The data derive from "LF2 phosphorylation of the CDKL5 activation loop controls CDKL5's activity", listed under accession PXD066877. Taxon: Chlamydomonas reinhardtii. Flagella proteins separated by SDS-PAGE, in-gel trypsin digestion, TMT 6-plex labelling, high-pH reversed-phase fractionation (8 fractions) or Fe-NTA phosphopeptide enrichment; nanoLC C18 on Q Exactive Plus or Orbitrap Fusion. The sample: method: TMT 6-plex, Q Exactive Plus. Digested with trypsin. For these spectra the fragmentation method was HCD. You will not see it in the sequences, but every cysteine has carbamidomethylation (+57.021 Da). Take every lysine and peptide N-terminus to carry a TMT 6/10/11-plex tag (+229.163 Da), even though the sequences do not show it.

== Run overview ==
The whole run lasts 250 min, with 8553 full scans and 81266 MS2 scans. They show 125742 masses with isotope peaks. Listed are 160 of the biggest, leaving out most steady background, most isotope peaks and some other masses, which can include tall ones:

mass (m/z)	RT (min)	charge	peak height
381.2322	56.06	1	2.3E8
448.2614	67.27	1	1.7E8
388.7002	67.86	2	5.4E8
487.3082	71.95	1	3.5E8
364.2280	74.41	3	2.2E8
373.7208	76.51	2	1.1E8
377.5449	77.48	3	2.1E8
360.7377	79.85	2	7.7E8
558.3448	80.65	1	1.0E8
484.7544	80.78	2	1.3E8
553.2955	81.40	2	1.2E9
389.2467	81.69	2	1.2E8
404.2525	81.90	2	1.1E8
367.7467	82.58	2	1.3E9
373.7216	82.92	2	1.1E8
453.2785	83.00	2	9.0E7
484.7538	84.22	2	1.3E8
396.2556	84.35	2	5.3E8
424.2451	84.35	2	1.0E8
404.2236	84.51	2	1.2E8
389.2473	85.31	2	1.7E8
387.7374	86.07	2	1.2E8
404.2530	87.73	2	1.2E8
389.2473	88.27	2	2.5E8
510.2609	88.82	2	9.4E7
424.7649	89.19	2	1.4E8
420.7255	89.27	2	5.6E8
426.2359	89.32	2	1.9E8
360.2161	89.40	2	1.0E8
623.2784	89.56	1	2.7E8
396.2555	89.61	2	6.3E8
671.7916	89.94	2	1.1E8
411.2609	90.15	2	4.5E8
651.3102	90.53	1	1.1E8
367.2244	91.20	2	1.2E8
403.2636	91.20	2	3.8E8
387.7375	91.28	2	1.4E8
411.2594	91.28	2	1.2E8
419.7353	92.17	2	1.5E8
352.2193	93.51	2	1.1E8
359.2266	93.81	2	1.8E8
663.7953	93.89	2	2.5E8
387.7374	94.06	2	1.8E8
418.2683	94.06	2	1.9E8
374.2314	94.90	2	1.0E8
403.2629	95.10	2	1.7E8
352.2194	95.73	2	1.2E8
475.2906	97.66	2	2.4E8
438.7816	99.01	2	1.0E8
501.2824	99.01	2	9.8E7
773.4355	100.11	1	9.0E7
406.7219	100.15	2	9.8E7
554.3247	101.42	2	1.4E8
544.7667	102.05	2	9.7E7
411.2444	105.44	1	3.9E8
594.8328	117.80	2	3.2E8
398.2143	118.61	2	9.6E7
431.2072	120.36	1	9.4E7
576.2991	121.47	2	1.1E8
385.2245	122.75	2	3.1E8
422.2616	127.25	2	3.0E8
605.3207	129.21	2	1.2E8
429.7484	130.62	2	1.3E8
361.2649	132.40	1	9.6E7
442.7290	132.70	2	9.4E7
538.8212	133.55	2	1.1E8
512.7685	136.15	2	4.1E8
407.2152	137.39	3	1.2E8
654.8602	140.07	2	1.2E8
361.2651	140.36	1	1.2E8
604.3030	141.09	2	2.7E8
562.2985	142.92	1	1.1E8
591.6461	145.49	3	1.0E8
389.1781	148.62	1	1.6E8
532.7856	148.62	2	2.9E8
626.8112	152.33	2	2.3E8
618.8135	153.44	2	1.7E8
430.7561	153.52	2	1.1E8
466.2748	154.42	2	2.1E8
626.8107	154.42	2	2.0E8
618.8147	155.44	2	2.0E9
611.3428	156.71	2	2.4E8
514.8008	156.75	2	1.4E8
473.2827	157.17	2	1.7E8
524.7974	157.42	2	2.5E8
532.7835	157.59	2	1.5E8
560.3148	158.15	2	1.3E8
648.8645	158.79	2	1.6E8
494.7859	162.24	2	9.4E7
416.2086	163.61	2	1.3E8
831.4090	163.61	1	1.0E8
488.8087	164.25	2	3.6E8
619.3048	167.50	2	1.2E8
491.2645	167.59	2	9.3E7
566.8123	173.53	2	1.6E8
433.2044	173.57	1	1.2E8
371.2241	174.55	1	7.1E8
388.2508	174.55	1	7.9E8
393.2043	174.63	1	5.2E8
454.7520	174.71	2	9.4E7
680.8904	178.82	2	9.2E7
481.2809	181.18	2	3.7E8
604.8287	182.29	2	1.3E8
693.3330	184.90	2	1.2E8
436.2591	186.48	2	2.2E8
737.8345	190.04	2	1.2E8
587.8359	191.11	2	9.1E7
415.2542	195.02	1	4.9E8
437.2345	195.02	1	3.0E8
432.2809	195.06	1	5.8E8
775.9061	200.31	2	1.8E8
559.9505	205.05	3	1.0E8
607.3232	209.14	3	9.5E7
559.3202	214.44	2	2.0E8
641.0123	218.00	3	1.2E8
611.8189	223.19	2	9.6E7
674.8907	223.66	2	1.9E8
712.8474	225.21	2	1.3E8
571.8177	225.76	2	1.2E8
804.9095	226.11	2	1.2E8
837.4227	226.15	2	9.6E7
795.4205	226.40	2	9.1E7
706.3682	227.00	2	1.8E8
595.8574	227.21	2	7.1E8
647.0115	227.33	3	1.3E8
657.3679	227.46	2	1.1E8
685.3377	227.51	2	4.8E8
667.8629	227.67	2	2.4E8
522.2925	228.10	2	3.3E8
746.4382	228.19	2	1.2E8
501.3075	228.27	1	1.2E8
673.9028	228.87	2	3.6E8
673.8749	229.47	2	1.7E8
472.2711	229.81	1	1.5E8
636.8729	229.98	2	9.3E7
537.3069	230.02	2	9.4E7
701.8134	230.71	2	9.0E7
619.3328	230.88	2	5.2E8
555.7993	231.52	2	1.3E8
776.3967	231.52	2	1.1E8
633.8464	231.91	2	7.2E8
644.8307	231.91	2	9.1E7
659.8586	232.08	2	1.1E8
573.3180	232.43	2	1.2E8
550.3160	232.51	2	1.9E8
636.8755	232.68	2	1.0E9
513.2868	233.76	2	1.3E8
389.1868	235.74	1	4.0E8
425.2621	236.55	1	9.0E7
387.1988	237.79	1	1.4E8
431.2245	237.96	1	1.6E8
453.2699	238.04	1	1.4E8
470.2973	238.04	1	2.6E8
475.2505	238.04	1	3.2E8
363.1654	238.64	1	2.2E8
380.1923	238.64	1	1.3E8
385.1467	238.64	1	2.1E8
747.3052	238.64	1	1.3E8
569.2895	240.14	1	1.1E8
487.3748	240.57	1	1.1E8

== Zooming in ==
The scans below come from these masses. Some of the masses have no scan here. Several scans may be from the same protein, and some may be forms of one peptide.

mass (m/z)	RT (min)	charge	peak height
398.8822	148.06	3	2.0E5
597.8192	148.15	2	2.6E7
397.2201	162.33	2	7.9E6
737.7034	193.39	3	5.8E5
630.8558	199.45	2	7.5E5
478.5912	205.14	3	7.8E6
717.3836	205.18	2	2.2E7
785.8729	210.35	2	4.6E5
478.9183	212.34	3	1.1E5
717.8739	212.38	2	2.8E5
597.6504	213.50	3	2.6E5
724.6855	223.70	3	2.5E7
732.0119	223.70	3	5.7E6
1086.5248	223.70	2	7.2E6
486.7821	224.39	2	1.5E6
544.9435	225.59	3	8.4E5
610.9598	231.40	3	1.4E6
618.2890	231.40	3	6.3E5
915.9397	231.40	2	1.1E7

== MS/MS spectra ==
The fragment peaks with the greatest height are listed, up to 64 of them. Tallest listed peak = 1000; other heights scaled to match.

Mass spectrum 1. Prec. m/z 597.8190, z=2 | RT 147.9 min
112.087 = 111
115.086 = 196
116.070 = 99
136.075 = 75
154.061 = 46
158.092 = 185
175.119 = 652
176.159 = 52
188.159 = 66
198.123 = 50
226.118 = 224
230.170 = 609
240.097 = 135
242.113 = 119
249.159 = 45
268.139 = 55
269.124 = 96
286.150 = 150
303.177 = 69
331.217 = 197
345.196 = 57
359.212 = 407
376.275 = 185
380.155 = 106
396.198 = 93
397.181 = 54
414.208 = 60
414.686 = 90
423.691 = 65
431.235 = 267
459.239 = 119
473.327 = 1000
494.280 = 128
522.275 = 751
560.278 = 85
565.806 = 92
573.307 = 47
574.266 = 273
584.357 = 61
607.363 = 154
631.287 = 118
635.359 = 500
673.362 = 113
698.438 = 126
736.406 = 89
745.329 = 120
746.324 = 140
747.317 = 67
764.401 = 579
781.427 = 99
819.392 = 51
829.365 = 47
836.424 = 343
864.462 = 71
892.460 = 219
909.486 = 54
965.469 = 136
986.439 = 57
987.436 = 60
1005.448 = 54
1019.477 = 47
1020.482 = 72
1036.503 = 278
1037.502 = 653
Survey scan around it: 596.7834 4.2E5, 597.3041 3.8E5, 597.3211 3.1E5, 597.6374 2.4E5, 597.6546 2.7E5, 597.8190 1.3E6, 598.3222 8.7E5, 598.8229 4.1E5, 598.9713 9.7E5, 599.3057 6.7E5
Call: EYIEQQR 99%
From: Uncharacterized protein (CHLRE_09g387912v5, A0A2K3DDV8)
Peaks accounted for: 112.087 [imm. R-NH3]; 136.075 [imm. Y]; 158.092 [y1-NH3]; 175.119 [y1]; 230.170 [intact tag]; 286.150 [y2-NH3]; 303.177 [y2]; 331.217 [a1]; 359.212 [b1]; 414.208 [y3-NH3]; 431.235 [y3]; 494.280 [a2]; 522.275 [b2]; 560.278 [y4]; 607.363 [a3]; 635.359 [b3]; 673.362 [y5]; 736.406 [a4]; 764.401 [b4]; 819.392 [y6-NH3]; 836.424 [y6]; 864.462 [a5]; 892.460 [b5]

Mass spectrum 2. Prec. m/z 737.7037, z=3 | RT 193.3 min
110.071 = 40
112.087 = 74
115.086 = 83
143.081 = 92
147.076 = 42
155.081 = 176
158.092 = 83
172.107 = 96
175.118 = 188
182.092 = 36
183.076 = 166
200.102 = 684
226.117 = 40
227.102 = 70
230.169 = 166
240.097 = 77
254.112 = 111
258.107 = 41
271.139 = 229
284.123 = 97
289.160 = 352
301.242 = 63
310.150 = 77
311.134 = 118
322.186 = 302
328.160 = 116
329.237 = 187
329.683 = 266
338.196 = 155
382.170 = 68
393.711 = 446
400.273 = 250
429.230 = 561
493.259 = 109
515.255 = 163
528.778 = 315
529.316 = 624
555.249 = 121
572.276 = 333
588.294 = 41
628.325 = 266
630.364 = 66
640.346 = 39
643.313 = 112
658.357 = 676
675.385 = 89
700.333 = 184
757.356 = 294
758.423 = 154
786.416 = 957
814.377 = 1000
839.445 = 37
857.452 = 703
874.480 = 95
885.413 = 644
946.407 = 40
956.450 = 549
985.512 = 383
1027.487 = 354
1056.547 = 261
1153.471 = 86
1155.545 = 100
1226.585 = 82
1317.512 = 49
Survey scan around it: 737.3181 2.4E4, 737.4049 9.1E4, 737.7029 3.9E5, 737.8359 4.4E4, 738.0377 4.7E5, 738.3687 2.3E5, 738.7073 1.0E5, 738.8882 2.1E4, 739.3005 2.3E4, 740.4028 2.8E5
Call: VAEEQAQAQAAAGGGAGPEGGR 99%
From: Putative sphingomylinase (SM, Q0ZAI8)
Peaks accounted for: 112.087 [imm. R-NH3]; 115.086 [int. AA-CO]; 143.081 [int. AA]; 155.081 [int. GP]; 158.092 [y1-NH3]; 172.107 [int. QA-CO]; 175.118 [y1]; 200.102 [int. QA]; 226.117 [int. AGP]; 227.102 [int. PE]; 230.169 [intact tag]; 240.097 [int. EQ-H2O]; 258.107 [int. EQ]; 271.139 [int. AQA]; 284.123 [int. GPE]; 289.160 [y3]; 301.242 [a1]; 328.160 [int. QAQ]; 329.237 [b1]; 400.273 [b2]; 515.255 [y5]; 529.316 [b3]; 555.249 [y6-NH3]; 572.276 [y6]; 630.364 [a4]; 640.346 [b4-H2O]; 643.313 [y7]; 658.357 [b4]; 700.333 [y8]; 757.356 [y9]; 758.423 [a5]; 786.416 [b5]; 814.377 [y10]; 839.445 [b6-H2O]; 857.452 [b6]; 885.413 [y11]; 956.450 [y12]; 985.512 [b7]; 1027.487 [y13]; 1056.547 [b8]; 1155.545 [y14]; 1226.585 [y15]

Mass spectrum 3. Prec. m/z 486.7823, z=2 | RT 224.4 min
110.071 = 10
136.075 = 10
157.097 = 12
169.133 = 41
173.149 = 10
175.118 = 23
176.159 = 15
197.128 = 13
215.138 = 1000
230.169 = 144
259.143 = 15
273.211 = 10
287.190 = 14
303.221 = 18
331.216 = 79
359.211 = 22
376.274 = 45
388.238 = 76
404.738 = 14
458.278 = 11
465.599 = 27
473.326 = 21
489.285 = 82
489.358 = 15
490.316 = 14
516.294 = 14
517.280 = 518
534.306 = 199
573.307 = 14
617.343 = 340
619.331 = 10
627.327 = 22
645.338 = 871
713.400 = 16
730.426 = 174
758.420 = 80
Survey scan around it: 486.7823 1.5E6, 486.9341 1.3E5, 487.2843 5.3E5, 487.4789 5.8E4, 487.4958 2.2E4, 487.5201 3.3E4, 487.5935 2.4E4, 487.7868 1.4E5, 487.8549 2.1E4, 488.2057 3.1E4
Call: TGEQIPV 95%
From: RRM domain-containing protein (CHLRE_17g741850v5, A8JE98)
Peaks accounted for: 197.128 [y2-H2O]; 215.138 [y2]; 230.169 [intact tag]; 303.221 [a1]; 331.216 [b1]; 388.238 [b2]; 489.285 [a3]; 517.280 [b3]; 617.343 [a4]; 627.327 [b4-H2O]; 645.338 [b4]; 730.426 [a5]; 758.420 [b5]

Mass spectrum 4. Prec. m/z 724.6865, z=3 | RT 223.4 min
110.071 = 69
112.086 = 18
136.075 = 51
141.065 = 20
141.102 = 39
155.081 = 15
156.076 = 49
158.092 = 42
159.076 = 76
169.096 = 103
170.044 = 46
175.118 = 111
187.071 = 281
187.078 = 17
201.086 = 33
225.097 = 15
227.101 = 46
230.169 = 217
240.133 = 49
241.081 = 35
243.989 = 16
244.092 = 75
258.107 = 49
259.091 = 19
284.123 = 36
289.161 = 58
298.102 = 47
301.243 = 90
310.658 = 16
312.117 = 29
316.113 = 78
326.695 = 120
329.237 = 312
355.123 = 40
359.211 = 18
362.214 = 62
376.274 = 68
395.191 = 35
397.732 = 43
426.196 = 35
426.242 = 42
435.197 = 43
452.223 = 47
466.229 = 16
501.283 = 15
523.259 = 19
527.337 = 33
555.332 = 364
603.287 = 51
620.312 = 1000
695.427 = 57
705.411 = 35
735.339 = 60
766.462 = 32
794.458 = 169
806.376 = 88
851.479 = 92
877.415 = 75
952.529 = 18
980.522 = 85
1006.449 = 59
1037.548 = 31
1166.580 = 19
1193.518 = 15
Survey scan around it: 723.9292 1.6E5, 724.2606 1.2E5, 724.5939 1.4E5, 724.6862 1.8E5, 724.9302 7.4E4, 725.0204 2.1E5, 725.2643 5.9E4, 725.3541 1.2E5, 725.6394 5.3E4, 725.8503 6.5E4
Call: VPEPAAGEGEEAADPAYGGR 99%
From: non-specific serine/threonine protein kinase (CHLRE_12g549750v5, A8IYG8)
Peaks accounted for: 112.086 [imm. R-NH3]; 136.075 [imm. Y]; 141.102 [int. PA-CO]; 158.092 [y1-NH3]; 159.076 [int. GE-CO]; 169.096 [int. PA]; 175.118 [y1]; 187.071 [int. GE]; 201.086 [int. EA]; 227.101 [int. PE]; 230.169 [intact tag]; 240.133 [int. PAA]; 241.081 [int. EE-H2O]; 244.092 [int. GEG]; 258.107 [int. AGE]; 259.091 [int. EE]; 284.123 [int. ADP]; 289.161 [y3]; 298.102 [int. EGE-H2O]; 301.243 [a1]; 310.658 [y6(2+)]; 316.113 [int. EGE]; 329.237 [b1]; 395.191 [int. PEPA]; 426.196 [int. PAAGE]; 435.197 [y4-NH3]; 452.223 [y4]; 466.229 [int. PEPAA]; 523.259 [y5]; 527.337 [a3]; 555.332 [b3]; 603.287 [y6-NH3]; 620.312 [y6]; 705.411 [b5-H2O]; 735.339 [y7]; 766.462 [a6]; 794.458 [b6]; 806.376 [y8]; 851.479 [b7]; 877.415 [y9]; 952.529 [a8]; 980.522 [b8]; 1006.449 [y10]; 1037.548 [b9]; 1166.580 [b10]

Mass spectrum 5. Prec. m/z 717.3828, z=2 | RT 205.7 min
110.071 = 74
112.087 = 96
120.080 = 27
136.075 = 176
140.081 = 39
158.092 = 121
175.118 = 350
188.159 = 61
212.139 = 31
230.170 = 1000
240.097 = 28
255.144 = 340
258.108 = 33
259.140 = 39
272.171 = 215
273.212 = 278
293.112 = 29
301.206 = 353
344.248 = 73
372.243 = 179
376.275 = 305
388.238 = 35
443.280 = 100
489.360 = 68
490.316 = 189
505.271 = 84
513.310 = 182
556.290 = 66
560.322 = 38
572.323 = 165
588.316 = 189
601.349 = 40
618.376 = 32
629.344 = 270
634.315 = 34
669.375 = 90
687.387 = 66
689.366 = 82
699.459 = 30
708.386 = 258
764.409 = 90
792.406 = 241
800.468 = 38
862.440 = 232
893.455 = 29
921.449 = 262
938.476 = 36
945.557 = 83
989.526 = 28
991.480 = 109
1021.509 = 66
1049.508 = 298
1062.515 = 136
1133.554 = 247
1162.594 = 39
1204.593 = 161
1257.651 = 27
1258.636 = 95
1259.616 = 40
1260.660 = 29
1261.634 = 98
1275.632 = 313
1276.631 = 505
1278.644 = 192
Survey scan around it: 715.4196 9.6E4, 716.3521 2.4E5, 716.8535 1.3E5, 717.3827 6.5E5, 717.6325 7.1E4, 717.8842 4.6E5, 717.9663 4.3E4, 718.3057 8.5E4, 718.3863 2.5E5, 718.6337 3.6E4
Call: AAAEGYEQLPR 99%
From: Uncharacterized protein (CHLRE_09g387912v5, A0A2K3DDV8)
Peaks accounted for: 112.087 [imm. R-NH3]; 136.075 [imm. Y]; 158.092 [y1-NH3]; 175.118 [y1]; 230.170 [intact tag]; 240.097 [int. EQ-H2O]; 255.144 [y2-NH3]; 258.108 [int. EQ]; 272.171 [y2]; 273.212 [a1]; 293.112 [int. YE]; 301.206 [b1]; 344.248 [a2]; 372.243 [b2]; 443.280 [b3]; 513.310 [y4]; 572.323 [b4]; 601.349 [a5]; 629.344 [b5]; 764.409 [a6]; 792.406 [b6]; 862.440 [y7]; 893.455 [a7]; 921.449 [b7]; 991.480 [y8]; 1021.509 [a8]; 1049.508 [b8]; 1062.515 [y9]; 1133.554 [y10]; 1162.594 [b9]

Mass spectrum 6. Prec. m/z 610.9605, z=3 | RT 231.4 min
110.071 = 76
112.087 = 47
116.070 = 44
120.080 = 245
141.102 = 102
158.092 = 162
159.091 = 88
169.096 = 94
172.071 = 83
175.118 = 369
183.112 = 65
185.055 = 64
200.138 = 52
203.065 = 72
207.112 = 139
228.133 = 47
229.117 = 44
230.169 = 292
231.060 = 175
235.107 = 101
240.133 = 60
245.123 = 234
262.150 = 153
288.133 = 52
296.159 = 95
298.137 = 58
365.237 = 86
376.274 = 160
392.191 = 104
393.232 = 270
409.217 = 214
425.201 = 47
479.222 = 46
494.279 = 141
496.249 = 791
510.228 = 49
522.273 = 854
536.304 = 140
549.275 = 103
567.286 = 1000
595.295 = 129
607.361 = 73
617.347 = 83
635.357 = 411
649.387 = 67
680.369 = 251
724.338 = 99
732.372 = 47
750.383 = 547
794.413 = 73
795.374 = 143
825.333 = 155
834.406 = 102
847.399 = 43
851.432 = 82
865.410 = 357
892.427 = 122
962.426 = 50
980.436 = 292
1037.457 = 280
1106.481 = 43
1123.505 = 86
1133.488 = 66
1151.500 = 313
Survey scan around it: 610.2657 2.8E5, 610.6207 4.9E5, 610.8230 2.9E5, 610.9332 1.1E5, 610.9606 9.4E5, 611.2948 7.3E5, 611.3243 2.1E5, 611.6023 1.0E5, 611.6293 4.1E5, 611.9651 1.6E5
Call: YELDDDGNLASFSR 99%
From: Uncharacterized protein (CHLRE_09g387912v5, A0A2K3DDV8)
Peaks accounted for: 112.087 [imm. R-NH3]; 120.080 [imm. F]; 158.092 [y1-NH3]; 172.071 [int. GN]; 175.118 [y1]; 200.138 [int. NL-CO]; 203.065 [int. DD-CO]; 207.112 [int. SF-CO]; 228.133 [int. NL]; 229.117 [int. LD]; 230.169 [intact tag]; 231.060 [int. DD]; 235.107 [int. SF]; 245.123 [y2-NH3]; 262.150 [y2]; 365.237 [a1]; 392.191 [y3-NH3]; 393.232 [b1]; 409.217 [y3]; 479.222 [y4-NH3]; 494.279 [a2]; 496.249 [y4]; 522.273 [b2]; 549.275 [y5-H2O]; 567.286 [y5]; 607.361 [a3]; 617.347 [b3-H2O]; 635.357 [b3]; 680.369 [y6]; 732.372 [b4-H2O]; 750.383 [b4]; 794.413 [y7]; 834.406 [y8-NH3]; 847.399 [b5-H2O]; 851.432 [y8]; 865.410 [b5]; 962.426 [b6-H2O]; 980.436 [b6]; 1037.457 [b7]; 1123.505 [a8]; 1133.488 [b8-H2O]; 1151.500 [b8]

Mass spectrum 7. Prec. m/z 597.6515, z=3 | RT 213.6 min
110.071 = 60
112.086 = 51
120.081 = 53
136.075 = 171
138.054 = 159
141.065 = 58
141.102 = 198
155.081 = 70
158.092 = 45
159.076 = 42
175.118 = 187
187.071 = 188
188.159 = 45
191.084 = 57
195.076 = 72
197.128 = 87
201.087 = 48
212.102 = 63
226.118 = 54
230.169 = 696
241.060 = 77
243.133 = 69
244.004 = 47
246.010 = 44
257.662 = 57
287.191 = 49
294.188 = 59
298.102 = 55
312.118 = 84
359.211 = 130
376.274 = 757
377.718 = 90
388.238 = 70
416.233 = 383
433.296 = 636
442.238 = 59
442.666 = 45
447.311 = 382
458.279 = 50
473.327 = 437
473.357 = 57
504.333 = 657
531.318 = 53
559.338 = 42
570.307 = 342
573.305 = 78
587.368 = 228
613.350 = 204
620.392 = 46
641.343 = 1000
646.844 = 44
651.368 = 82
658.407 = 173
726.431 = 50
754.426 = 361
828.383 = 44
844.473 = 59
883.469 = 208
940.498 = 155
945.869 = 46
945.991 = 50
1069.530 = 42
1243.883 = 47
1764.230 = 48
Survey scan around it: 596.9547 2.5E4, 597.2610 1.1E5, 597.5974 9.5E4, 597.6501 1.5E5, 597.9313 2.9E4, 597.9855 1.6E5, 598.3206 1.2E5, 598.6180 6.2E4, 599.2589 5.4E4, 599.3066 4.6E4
Call: GEPGALEGEAM[Oxidation]AGK 99%
From: Putative sphingomylinase (SM, Q0ZAI8)
Peaks accounted for: 155.081 [int. PG]; 159.076 [int. EG-CO]; 187.071 [int. EG]; 201.087 [int. EA]; 226.118 [int. PGA]; 230.169 [intact tag]; 243.133 [int. LE]; 287.191 [b1]; 376.274 [y1]; 388.238 [a2]; 416.233 [b2]; 433.296 [y2]; 504.333 [y3]; 570.307 [b4]; 587.368 [y4-CH4SO]; 613.350 [a5]; 641.343 [b5]; 651.368 [y4]; 658.407 [y5-CH4SO]; 726.431 [a6]; 754.426 [b6]; 844.473 [y7-CH4SO]; 883.469 [b7]; 940.498 [b8]; 1069.530 [b9]

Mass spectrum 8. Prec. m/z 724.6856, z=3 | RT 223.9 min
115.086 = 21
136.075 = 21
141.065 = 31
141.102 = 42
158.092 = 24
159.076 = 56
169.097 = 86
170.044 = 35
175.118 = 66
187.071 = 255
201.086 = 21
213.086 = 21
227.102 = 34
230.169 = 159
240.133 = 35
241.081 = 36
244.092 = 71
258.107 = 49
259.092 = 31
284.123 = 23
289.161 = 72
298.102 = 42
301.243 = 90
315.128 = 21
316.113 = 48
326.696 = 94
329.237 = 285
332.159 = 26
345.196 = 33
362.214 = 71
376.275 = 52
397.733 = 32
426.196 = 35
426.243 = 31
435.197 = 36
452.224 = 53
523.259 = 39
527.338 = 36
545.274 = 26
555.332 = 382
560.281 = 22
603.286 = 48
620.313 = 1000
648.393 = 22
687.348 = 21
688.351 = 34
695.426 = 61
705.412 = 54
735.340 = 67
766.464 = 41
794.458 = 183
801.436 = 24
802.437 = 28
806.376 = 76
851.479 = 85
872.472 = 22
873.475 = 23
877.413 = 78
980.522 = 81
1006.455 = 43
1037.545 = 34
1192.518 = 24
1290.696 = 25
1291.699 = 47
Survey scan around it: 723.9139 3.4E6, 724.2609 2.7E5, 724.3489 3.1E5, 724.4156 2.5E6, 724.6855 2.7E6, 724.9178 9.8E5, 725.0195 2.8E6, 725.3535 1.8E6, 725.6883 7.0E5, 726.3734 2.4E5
Same precursor as scan 4. Recurring here: scan 4's y3, y4, y5, y6, y7, y8, y9 and y10.
Call: VPEPAAGEGEEAADPAYGGR 99%
From: non-specific serine/threonine protein kinase (CHLRE_12g549750v5, A8IYG8)
Peaks accounted for: 136.075 [imm. Y]; 141.102 [int. PA-CO]; 158.092 [y1-NH3]; 159.076 [int. GE-CO]; 169.097 [int. PA]; 175.118 [y1]; 187.071 [int. GE]; 201.086 [int. EA]; 213.086 [int. DP]; 227.102 [int. PE]; 230.169 [intact tag]; 240.133 [int. PAA]; 241.081 [int. EE-H2O]; 244.092 [int. GEG]; 258.107 [int. AGE]; 259.092 [int. EE]; 284.123 [int. ADP]; 289.161 [y3]; 298.102 [int. EGE-H2O]; 301.243 [a1]; 315.128 [int. AGEG]; 316.113 [int. EGE]; 329.237 [b1]; 332.159 [int. PAY]; 426.196 [int. PAAGE]; 435.197 [y4-NH3]; 452.224 [y4]; 523.259 [y5]; 527.338 [a3]; 555.332 [b3]; 603.286 [y6-NH3]; 620.313 [y6]; 705.412 [b5-H2O]; 735.340 [y7]; 766.464 [a6]; 794.458 [b6]; 806.376 [y8]; 851.479 [b7]; 877.413 [y9]; 980.522 [b8]; 1006.455 [y10]; 1037.545 [b9]; 1192.518 [y12]

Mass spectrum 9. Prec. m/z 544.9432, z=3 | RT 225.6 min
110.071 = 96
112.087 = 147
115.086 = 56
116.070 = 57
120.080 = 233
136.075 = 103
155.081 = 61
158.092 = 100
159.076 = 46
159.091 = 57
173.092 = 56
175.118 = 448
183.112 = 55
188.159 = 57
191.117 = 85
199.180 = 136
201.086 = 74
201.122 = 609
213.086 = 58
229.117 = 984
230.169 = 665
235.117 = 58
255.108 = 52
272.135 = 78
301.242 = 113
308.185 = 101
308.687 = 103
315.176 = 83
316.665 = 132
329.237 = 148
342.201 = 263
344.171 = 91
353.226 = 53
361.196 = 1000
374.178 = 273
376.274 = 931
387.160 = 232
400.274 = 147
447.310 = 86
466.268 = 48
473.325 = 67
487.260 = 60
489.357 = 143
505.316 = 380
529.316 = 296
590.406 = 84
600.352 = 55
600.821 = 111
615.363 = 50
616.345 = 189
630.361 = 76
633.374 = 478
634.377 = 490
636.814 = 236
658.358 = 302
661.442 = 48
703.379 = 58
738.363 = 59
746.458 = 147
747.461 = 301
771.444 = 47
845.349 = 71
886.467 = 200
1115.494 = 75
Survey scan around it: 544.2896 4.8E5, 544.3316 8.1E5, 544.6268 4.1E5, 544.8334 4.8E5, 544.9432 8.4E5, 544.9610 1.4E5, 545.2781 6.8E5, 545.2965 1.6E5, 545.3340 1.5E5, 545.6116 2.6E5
Call: VAEEIDDRDWR 99%
From: MI domain-containing protein (CHLRE_12g529950v5, A0A2K3D4R1)
Peaks accounted for: 112.087 [imm. R-NH3]; 158.092 [y1-NH3]; 159.091 [imm. W]; 175.118 [y1]; 230.169 [intact tag]; 301.242 [a1]; 316.665 [y4(2+)]; 329.237 [b1]; 344.171 [y2-NH3]; 361.196 [y2]; 374.178 [y5(2+)]; 387.160 [int. DDR]; 400.274 [b2]; 529.316 [b3]; 630.361 [a4]; 636.814 [b9(2+)]; 658.358 [b4]; 771.444 [b5]; 845.349 [y6-NH3]; 886.467 [b6]

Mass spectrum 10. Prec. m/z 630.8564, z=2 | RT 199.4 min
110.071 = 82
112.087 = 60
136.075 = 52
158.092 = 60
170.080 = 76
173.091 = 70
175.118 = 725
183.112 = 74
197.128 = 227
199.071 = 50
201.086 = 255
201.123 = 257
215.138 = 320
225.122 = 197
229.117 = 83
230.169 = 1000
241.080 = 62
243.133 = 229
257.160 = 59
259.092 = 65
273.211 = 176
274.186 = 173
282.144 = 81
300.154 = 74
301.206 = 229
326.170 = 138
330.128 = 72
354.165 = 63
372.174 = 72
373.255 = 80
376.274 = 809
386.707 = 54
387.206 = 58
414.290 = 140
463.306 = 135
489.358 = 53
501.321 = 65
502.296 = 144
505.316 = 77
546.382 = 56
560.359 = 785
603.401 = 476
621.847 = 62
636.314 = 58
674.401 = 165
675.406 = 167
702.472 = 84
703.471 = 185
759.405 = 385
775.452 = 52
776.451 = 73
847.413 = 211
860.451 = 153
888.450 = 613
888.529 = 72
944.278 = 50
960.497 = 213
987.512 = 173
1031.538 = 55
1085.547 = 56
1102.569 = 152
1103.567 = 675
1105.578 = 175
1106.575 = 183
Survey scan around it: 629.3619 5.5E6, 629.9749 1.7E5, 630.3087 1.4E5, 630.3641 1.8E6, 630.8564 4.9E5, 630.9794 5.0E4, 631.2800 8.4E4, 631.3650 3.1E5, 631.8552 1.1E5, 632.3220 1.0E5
Call: ALSEEEVVR 99%
From: MI domain-containing protein (CHLRE_12g529950v5, A0A2K3D4R1)
Peaks accounted for: 112.087 [imm. R-NH3]; 158.092 [y1-NH3]; 175.118 [y1]; 230.169 [intact tag]; 257.160 [y2-NH3]; 273.211 [a1]; 274.186 [y2]; 301.206 [b1]; 373.255 [y3]; 414.290 [b2]; 501.321 [b3]; 502.296 [y4]; 621.847 [precursor-H2O(2+)]; 759.405 [b5]; 847.413 [y7]; 860.451 [a6]; 888.450 [b6]; 960.497 [y8]; 987.512 [b7]

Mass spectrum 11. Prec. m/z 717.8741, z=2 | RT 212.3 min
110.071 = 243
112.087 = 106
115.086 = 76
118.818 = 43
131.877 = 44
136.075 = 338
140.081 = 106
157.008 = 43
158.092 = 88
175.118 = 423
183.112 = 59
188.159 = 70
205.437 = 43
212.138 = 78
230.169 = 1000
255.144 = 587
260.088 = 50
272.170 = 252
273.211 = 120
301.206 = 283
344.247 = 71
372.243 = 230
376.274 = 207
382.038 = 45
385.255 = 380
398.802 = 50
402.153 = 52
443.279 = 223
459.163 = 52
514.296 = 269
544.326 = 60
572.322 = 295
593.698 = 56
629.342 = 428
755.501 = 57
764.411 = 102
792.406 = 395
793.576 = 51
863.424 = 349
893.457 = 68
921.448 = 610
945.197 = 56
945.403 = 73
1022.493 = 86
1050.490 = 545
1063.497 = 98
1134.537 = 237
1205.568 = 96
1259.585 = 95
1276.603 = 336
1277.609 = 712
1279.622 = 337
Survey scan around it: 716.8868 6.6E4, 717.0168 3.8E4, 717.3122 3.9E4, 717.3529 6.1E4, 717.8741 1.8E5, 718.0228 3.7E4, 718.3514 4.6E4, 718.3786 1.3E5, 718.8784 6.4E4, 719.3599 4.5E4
Compared with scan 5, the neutral mass is about 0.98 Da heavier. Shared peaks include scan 5's b2, b3, b4, b5, b6, b7, y1 and y2. Moved by the same mass: scan 5's b8 to 1050.490, y4 to 514.296, y7 to 863.424, y9 to 1063.497, y10 to 1134.537.
Call: AAAEGYEQ[Deamidated]LPR 99%
From: Uncharacterized protein (CHLRE_09g387912v5, A0A2K3DDV8)
Peaks accounted for: 112.087 [imm. R-NH3]; 136.075 [imm. Y]; 158.092 [y1-NH3]; 175.118 [y1]; 230.169 [intact tag]; 255.144 [y2-NH3]; 272.170 [y2]; 273.211 [a1]; 301.206 [b1]; 344.247 [a2]; 372.243 [b2]; 385.255 [y3]; 443.279 [b3]; 514.296 [y4]; 544.326 [a4]; 572.322 [b4]; 629.342 [b5]; 764.411 [a6]; 792.406 [b6]; 863.424 [y7]; 893.457 [a7]; 921.448 [b7]; 1022.493 [a8]; 1050.490 [b8]; 1063.497 [y9]; 1134.537 [y10]

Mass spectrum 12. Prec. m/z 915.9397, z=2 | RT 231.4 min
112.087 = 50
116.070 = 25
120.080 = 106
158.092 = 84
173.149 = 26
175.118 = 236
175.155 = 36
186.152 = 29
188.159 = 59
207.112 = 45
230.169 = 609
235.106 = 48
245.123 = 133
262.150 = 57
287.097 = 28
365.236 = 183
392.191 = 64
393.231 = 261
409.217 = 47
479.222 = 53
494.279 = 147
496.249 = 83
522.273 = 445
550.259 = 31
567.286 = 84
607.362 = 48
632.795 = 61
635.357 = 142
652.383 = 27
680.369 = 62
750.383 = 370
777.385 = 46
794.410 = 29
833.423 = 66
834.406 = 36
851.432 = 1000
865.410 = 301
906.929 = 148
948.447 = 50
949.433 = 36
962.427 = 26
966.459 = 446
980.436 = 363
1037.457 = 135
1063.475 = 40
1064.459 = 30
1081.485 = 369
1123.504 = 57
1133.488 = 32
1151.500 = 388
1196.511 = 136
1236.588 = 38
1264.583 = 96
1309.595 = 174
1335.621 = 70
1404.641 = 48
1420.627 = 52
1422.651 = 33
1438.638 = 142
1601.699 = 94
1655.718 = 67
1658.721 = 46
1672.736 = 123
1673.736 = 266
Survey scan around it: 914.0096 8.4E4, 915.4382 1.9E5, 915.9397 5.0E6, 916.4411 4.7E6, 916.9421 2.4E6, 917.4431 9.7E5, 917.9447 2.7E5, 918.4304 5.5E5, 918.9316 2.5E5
The same neutral mass as scan 6, in a different charge state and at about the same time. Shared peaks include scan 6's y1, y2, y3, y4, y5, y6, y7 and y8.
Call: YELDDDGNLASFSR 99%
From: Uncharacterized protein (CHLRE_09g387912v5, A0A2K3DDV8)
Peaks accounted for: 112.087 [imm. R-NH3]; 120.080 [imm. F]; 158.092 [y1-NH3]; 175.118 [y1]; 207.112 [int. SF-CO]; 230.169 [intact tag]; 235.106 [int. SF]; 245.123 [y2-NH3]; 262.150 [y2]; 287.097 [int. DGN]; 365.236 [a1]; 392.191 [y3-NH3]; 393.231 [b1]; 409.217 [y3]; 479.222 [y4-NH3]; 494.279 [a2]; 496.249 [y4]; 522.273 [b2]; 550.259 [y5-NH3]; 567.286 [y5]; 607.362 [a3]; 635.357 [b3]; 680.369 [y6]; 750.383 [b4]; 777.385 [y7-NH3]; 794.410 [y7]; 833.423 [y8-H2O]; 834.406 [y8-NH3]; 851.432 [y8]; 865.410 [b5]; 906.929 [precursor-H2O(2+)]; 948.447 [y9-H2O]; 949.433 [y9-NH3]; 962.427 [b6-H2O]; 966.459 [y9]; 980.436 [b6]; 1037.457 [b7]; 1063.475 [y10-H2O]; 1064.459 [y10-NH3]; 1081.485 [y10]; 1123.504 [a8]; 1133.488 [b8-H2O]; 1151.500 [b8]; 1196.511 [y11]; 1236.588 [a9]; 1264.583 [b9]; 1309.595 [y12]; 1335.621 [b10]; 1404.641 [b11-H2O]; 1420.627 [y13-H2O]; 1422.651 [b11]; 1438.638 [y13]

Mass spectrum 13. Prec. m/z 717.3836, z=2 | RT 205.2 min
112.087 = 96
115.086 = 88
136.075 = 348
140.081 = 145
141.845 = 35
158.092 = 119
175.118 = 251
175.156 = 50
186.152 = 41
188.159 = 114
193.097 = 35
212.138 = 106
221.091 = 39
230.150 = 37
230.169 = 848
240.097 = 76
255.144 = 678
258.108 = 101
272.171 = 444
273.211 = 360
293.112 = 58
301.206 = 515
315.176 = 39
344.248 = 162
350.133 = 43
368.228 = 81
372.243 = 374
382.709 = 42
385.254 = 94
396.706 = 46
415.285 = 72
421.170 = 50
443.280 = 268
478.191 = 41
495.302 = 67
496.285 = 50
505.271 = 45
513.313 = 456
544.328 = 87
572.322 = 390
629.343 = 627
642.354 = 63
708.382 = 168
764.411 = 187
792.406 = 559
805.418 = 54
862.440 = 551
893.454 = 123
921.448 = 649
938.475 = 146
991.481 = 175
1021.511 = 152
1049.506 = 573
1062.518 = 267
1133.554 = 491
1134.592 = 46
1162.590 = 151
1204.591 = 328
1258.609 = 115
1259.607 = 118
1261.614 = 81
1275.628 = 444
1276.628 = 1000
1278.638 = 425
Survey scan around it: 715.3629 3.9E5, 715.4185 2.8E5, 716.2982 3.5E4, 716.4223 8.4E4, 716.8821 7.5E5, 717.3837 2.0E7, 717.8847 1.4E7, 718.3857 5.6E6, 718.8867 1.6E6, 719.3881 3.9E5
The same precursor as scan 5. Shared peaks include scan 5's b9, y1, y2, y4, y7, y8, y9 and y10.
Call: AAAEGYEQLPR 99%
From: Uncharacterized protein (CHLRE_09g387912v5, A0A2K3DDV8)
Peaks accounted for: 112.087 [imm. R-NH3]; 136.075 [imm. Y]; 158.092 [y1-NH3]; 175.118 [y1]; 193.097 [int. GY-CO]; 221.091 [int. GY]; 230.169 [intact tag]; 240.097 [int. EQ-H2O]; 255.144 [y2-NH3]; 258.108 [int. EQ]; 272.171 [y2]; 273.211 [a1]; 293.112 [int. YE]; 301.206 [b1]; 344.248 [a2]; 350.133 [int. EGY]; 368.228 [y3-NH3]; 372.243 [b2]; 385.254 [y3]; 415.285 [a3]; 421.170 [int. YEQ]; 443.280 [b3]; 478.191 [int. GYEQ]; 495.302 [y4-H2O]; 496.285 [y4-NH3]; 513.313 [y4]; 544.328 [a4]; 572.322 [b4]; 629.343 [b5]; 642.354 [y5]; 708.382 [precursor-H2O(2+)]; 764.411 [a6]; 792.406 [b6]; 805.418 [y6]; 862.440 [y7]; 893.454 [a7]; 921.448 [b7]; 991.481 [y8]; 1021.511 [a8]; 1049.506 [b8]; 1062.518 [y9]; 1133.554 [y10]; 1134.592 [a9]; 1162.590 [b9]

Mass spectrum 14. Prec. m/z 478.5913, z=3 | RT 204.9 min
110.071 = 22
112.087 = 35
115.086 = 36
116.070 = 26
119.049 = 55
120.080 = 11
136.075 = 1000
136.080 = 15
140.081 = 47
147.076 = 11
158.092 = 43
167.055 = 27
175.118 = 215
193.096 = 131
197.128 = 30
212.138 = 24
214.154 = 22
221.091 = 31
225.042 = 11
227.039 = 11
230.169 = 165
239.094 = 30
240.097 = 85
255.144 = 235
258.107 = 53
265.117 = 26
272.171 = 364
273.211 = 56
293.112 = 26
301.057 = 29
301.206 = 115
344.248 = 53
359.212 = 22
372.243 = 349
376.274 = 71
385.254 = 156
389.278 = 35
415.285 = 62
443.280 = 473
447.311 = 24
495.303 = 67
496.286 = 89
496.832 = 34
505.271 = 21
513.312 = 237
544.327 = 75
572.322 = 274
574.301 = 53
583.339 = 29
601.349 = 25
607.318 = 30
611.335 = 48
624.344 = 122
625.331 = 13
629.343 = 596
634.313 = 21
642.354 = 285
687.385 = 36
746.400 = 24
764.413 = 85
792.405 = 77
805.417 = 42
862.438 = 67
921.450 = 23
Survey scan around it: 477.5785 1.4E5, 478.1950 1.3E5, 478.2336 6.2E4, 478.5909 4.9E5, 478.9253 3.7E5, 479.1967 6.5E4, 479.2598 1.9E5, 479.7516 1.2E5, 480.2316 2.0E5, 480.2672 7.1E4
Same neutral mass as scan 13, at another charge and at about the same time. Recurring here: that scan's b7, y1, y2, y3, y4, y5, y6 and y7.
Call: AAAEGYEQLPR 99%
From: Uncharacterized protein (CHLRE_09g387912v5, A0A2K3DDV8)
Peaks accounted for: 112.087 [imm. R-NH3]; 136.075 [imm. Y]; 158.092 [y1-NH3]; 175.118 [y1]; 193.096 [int. GY-CO]; 221.091 [int. GY]; 230.169 [intact tag]; 240.097 [int. EQ-H2O]; 255.144 [y2-NH3]; 258.107 [int. EQ]; 265.117 [int. YE-CO]; 272.171 [y2]; 273.211 [a1]; 293.112 [int. YE]; 301.206 [b1]; 344.248 [a2]; 372.243 [b2]; 385.254 [y3]; 415.285 [a3]; 443.280 [b3]; 495.303 [y4-H2O]; 496.286 [y4-NH3]; 513.312 [y4]; 544.327 [a4]; 572.322 [b4]; 601.349 [a5]; 611.335 [b5-H2O]; 624.344 [y5-H2O]; 625.331 [y5-NH3]; 629.343 [b5]; 642.354 [y5]; 764.413 [a6]; 792.405 [b6]; 805.417 [y6]; 862.438 [y7]; 921.450 [b7]

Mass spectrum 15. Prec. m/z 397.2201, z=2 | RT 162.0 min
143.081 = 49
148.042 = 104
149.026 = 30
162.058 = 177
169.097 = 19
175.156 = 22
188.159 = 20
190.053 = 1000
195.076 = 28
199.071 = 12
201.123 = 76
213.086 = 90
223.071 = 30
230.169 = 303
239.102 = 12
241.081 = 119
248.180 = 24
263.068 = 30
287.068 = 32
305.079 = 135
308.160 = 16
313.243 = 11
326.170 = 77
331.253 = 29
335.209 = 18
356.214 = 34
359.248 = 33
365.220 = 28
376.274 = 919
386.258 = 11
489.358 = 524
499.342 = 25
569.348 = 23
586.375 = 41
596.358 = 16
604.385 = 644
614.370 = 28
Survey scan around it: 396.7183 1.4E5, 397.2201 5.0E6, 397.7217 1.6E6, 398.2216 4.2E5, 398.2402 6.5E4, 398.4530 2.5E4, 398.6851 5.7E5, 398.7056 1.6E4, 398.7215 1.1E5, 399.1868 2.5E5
Call: no peptide assigned

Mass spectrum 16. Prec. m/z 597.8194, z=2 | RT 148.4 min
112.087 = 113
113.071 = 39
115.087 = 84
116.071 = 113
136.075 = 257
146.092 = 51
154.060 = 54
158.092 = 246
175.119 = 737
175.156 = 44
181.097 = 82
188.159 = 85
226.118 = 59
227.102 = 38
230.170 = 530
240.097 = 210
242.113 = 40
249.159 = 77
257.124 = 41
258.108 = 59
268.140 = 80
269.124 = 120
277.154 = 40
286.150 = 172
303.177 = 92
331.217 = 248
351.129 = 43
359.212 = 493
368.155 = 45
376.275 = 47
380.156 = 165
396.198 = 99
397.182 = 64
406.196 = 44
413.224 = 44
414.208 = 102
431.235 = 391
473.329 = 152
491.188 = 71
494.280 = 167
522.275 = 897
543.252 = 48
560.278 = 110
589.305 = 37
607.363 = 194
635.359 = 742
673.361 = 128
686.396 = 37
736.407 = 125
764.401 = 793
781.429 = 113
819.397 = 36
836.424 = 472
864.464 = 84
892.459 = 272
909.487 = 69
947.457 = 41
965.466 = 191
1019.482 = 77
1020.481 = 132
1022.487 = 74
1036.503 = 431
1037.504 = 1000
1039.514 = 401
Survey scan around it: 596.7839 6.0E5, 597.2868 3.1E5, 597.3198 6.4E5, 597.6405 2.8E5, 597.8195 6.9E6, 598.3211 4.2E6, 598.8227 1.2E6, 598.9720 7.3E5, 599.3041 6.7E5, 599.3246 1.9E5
The same precursor as scan 1. Shared peaks include that scan's b4, b5, y1, y2, y3, y4, y5 and y6.
Call: EYIEQQR 99%
From: Uncharacterized protein (CHLRE_09g387912v5, A0A2K3DDV8)
Peaks accounted for: 112.087 [imm. R-NH3]; 136.075 [imm. Y]; 158.092 [y1-NH3]; 175.119 [y1]; 230.170 [intact tag]; 240.097 [int. EQ-H2O]; 249.159 [int. YI-CO]; 257.124 [int. QQ]; 258.108 [int. EQ]; 277.154 [int. YI]; 286.150 [y2-NH3]; 303.177 [y2]; 331.217 [a1]; 359.212 [b1]; 406.196 [int. YIE]; 413.224 [y3-H2O]; 414.208 [y3-NH3]; 431.235 [y3]; 494.280 [a2]; 522.275 [b2]; 543.252 [y4-NH3]; 560.278 [y4]; 589.305 [precursor-NH3(2+)]; 607.363 [a3]; 635.359 [b3]; 673.361 [y5]; 736.407 [a4]; 764.401 [b4]; 819.397 [y6-NH3]; 836.424 [y6]; 864.464 [a5]; 892.459 [b5]

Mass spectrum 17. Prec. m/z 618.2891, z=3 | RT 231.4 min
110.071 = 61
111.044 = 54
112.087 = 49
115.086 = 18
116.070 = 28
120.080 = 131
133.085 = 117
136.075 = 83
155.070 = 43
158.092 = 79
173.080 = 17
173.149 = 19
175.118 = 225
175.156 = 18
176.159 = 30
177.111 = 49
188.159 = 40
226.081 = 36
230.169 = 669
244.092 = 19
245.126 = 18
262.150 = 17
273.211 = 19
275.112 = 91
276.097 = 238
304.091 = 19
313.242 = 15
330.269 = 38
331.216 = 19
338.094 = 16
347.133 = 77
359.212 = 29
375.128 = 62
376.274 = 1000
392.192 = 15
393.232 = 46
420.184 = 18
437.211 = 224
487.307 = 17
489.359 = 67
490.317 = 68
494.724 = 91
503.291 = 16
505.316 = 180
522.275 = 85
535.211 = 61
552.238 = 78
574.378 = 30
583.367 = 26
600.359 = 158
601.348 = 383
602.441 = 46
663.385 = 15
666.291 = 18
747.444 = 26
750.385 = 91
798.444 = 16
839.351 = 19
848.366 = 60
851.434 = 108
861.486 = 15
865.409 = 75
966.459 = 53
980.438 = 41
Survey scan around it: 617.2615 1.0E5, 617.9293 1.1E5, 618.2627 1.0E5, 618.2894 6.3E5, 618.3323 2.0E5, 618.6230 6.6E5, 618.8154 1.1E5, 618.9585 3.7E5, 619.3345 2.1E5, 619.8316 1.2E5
Against scan 12, this peptide measures about 21.98 Da heavier. Recurring here: scan 12's b1, b2, b4, b5, y1, y2 and y8.
Call: YELDDDGNLASFSR with a sodium ion in place of a proton (+21.982 Da); the site is not settled 90%
From: Uncharacterized protein (CHLRE_09g387912v5, A0A2K3DDV8)
Peaks accounted for: 112.087 [imm. R-NH3]; 120.080 [imm. F]; 136.075 [imm. Y]; 158.092 [y1-NH3]; 175.118 [y1]; 230.169 [intact tag]; 245.126 [y2-NH3]; 262.150 [y2]; 392.192 [y3-NH3]; 393.232 [b1]; 494.724 [y9(2+)]; 522.275 [b2]; 552.238 [y10(2+)]; 666.291 [y12(2+)]; 750.385 [b4]; 851.434 [y8]; 865.409 [b5]

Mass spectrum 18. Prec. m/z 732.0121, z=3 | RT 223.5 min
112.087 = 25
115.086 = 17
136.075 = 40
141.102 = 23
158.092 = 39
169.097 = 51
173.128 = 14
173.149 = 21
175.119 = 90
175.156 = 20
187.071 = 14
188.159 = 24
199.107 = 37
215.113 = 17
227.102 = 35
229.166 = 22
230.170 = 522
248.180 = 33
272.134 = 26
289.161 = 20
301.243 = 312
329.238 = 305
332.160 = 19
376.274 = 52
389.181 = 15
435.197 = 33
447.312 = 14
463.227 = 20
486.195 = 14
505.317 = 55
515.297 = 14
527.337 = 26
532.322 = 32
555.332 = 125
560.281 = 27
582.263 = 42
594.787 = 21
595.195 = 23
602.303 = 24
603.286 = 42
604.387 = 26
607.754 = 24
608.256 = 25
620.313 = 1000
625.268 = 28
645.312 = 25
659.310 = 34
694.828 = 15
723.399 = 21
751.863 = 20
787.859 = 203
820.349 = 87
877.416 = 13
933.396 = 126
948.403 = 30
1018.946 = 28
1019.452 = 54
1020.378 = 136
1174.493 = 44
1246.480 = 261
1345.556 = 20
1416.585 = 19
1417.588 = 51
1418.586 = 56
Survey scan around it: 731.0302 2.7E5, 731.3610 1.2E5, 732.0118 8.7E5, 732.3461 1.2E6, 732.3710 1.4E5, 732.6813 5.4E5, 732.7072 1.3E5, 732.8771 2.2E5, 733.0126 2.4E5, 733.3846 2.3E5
Call: VPEPAAGEGEEAADPAYGGR plus a sodium ion in place of a proton (+21.982 Da), site not determined 40%
From: non-specific serine/threonine protein kinase (CHLRE_12g549750v5, A8IYG8), if the peptide is right
Peaks accounted for: 112.087 [imm. R-NH3]; 136.075 [imm. Y]; 141.102 [int. PA-CO]; 158.092 [y1-NH3]; 169.097 [int. PA]; 175.119 [y1]; 187.071 [int. GE]; 199.107 [int. PE-CO]; 215.113 [y2-NH3]; 227.102 [int. PE]; 230.170 [intact tag]; 272.134 [y3-NH3]; 289.161 [y3]; 301.243 [a1]; 329.238 [b1]; 332.160 [int. PAY]; 389.181 [int. PAYG]; 435.197 [y4-NH3]; 527.337 [a3]; 555.332 [b3]; 603.286 [y6-NH3]; 607.754 [y12(2+)]; 608.256 [y12(2+)+i]; 620.313 [y6]; 820.349 [y17(2+)]; 877.416 [y9]; 933.396 [y19(2+)]

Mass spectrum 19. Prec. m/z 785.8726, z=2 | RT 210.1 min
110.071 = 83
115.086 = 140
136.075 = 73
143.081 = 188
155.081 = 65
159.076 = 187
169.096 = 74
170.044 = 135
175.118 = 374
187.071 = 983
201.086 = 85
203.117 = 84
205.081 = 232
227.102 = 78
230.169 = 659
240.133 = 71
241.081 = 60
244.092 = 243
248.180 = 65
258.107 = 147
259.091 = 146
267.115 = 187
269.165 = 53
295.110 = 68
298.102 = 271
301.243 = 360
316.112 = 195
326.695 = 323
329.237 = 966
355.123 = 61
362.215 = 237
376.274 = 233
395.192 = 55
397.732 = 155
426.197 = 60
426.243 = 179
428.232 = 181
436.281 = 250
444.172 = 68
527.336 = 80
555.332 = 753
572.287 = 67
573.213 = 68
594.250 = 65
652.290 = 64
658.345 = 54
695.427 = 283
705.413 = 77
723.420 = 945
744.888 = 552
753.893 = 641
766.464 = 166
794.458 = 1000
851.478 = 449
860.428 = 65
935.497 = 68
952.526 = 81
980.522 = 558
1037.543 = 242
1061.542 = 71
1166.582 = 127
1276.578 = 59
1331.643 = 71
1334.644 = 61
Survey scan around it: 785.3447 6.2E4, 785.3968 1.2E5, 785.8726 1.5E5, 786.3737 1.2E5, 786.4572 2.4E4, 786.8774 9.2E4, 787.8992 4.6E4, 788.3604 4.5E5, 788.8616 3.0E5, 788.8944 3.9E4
Relative to scan 8, the neutral mass is about 601.30 Da lighter. The peaks in common include scan 8's b1, b3, b6, b7, b8 and b9.
Call: VPEPAAGEGEEAAD 99%
From: non-specific serine/threonine protein kinase (CHLRE_12g549750v5, A8IYG8)
Peaks accounted for: 115.086 [int. AA-CO]; 143.081 [int. AA]; 169.096 [int. PA]; 187.071 [y2-H2O]; 201.086 [int. EA]; 205.081 [y2]; 227.102 [int. PE]; 230.169 [intact tag]; 240.133 [int. PAA]; 241.081 [int. EE-H2O]; 244.092 [int. GEG]; 258.107 [y3-H2O]; 259.091 [int. EE]; 298.102 [int. EGE-H2O]; 301.243 [a1]; 316.112 [int. EGE]; 329.237 [b1]; 395.192 [int. PEPA]; 426.197 [int. PAAGE]; 527.336 [a3]; 555.332 [b3]; 573.213 [y6-H2O]; 695.427 [a5]; 705.413 [b5-H2O]; 723.420 [b5]; 766.464 [a6]; 794.458 [b6]; 851.478 [b7]; 952.526 [a8]; 980.522 [b8]; 1037.543 [b9]; 1166.582 [b10]

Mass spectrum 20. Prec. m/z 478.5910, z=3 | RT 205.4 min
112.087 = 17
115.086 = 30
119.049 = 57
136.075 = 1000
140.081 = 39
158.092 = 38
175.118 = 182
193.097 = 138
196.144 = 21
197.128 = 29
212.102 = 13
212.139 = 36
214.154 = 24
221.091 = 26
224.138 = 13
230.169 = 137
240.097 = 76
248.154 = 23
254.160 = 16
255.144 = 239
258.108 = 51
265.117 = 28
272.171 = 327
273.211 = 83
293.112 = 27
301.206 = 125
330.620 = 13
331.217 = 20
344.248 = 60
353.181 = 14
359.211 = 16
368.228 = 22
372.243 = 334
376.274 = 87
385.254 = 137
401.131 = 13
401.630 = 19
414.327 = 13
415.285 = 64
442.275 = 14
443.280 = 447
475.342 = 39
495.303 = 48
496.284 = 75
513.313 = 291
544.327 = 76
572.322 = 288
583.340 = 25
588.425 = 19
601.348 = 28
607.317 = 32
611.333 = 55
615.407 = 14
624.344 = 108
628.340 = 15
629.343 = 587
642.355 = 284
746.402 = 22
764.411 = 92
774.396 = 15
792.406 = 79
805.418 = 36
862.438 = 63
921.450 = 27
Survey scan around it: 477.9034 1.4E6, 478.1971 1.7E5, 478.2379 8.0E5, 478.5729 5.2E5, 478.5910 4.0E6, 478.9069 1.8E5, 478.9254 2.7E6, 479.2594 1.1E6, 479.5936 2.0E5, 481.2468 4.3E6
The same neutral mass as scan 5, in a different charge state and at about the same time. The peaks in common include that scan's b4, b5, b6, b7, y1, y2, y4 and y7.
Call: AAAEGYEQLPR 99%
From: Uncharacterized protein (CHLRE_09g387912v5, A0A2K3DDV8)
Peaks accounted for: 112.087 [imm. R-NH3]; 136.075 [imm. Y]; 158.092 [y1-NH3]; 175.118 [y1]; 193.097 [int. GY-CO]; 221.091 [int. GY]; 230.169 [intact tag]; 240.097 [int. EQ-H2O]; 254.160 [y2-H2O]; 255.144 [y2-NH3]; 258.108 [int. EQ]; 265.117 [int. YE-CO]; 272.171 [y2]; 273.211 [a1]; 293.112 [int. YE]; 301.206 [b1]; 344.248 [a2]; 368.228 [y3-NH3]; 372.243 [b2]; 385.254 [y3]; 415.285 [a3]; 443.280 [b3]; 495.303 [y4-H2O]; 496.284 [y4-NH3]; 513.313 [y4]; 544.327 [a4]; 572.322 [b4]; 601.348 [a5]; 611.333 [b5-H2O]; 624.344 [y5-H2O]; 629.343 [b5]; 642.355 [y5]; 764.411 [a6]; 774.396 [b6-H2O]; 792.406 [b6]; 805.418 [y6]; 862.438 [y7]; 921.450 [b7]

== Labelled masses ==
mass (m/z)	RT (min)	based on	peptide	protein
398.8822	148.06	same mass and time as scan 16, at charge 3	EYIEQQR	Uncharacterized protein (A0A2K3DDV8)
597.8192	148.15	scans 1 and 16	EYIEQQR	Uncharacterized protein (A0A2K3DDV8)
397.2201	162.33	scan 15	unknown	-
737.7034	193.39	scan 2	VAEEQAQAQAAAGGGAGPEGGR	Putative sphingomylinase (Q0ZAI8)
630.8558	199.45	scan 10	ALSEEEVVR	MI domain-containing protein (A0A2K3D4R1)
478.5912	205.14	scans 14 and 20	AAAEGYEQLPR	Uncharacterized protein (A0A2K3DDV8)
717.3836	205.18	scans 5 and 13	AAAEGYEQLPR	Uncharacterized protein (A0A2K3DDV8)
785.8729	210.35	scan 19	VPEPAAGEGEEAAD	non-specific serine/threonine protein kinase (A8IYG8)
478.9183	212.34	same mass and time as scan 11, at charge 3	AAAEGYEQ[Deamidated]LPR	Uncharacterized protein (A0A2K3DDV8)
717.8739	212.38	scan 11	AAAEGYEQ[Deamidated]LPR	Uncharacterized protein (A0A2K3DDV8)
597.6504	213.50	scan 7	GEPGALEGEAM[Oxidation]AGK	Putative sphingomylinase (Q0ZAI8)
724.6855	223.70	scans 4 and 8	VPEPAAGEGEEAADPAYGGR	non-specific serine/threonine protein kinase (A8IYG8)
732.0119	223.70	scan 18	VPEPAAGEGEEAADPAYGGR, carrying a sodium ion in place of a proton (+21.982 Da) at an undetermined site (only a guess)	non-specific serine/threonine protein kinase (A8IYG8), if the peptide is right
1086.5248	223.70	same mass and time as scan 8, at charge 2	VPEPAAGEGEEAADPAYGGR	non-specific serine/threonine protein kinase (A8IYG8)
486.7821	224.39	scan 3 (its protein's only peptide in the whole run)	TGEQIPV	RRM domain-containing protein (A8JE98) (rests on one peptide)
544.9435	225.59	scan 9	VAEEIDDRDWR	MI domain-containing protein (A0A2K3D4R1)
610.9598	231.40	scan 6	YELDDDGNLASFSR	Uncharacterized protein (A0A2K3DDV8)
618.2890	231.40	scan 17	YELDDDGNLASFSR plus a sodium ion in place of a proton (+21.982 Da), site not determined	Uncharacterized protein (A0A2K3DDV8)
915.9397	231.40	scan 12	YELDDDGNLASFSR	Uncharacterized protein (A0A2K3DDV8)

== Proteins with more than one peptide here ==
- Scans 1, 5, 6, 11, 12, 13, 14, 16, 17 and 20: 3 peptides of Uncharacterized protein (CHLRE_09g387912v5, A0A2K3DDV8). These scans cover residues 141-147, 253-263 and 273-286 of its 1492 residues.
- Scans 2 and 7: 2 peptides of Putative sphingomylinase (SM, Q0ZAI8). These scans cover residues 100-113 and 502-523 of its 530 residues.
- Scans 4, 8 and 19: 2 peptides of non-specific serine/threonine protein kinase (CHLRE_12g549750v5, A8IYG8). These scans cover residues 311-330 of its 333 residues. Scan 18 may belong here too.
- Scans 9 and 10: 2 peptides of MI domain-containing protein (CHLRE_12g529950v5, A0A2K3D4R1). These scans cover residues 100-110 and 446-454 of its 644 residues.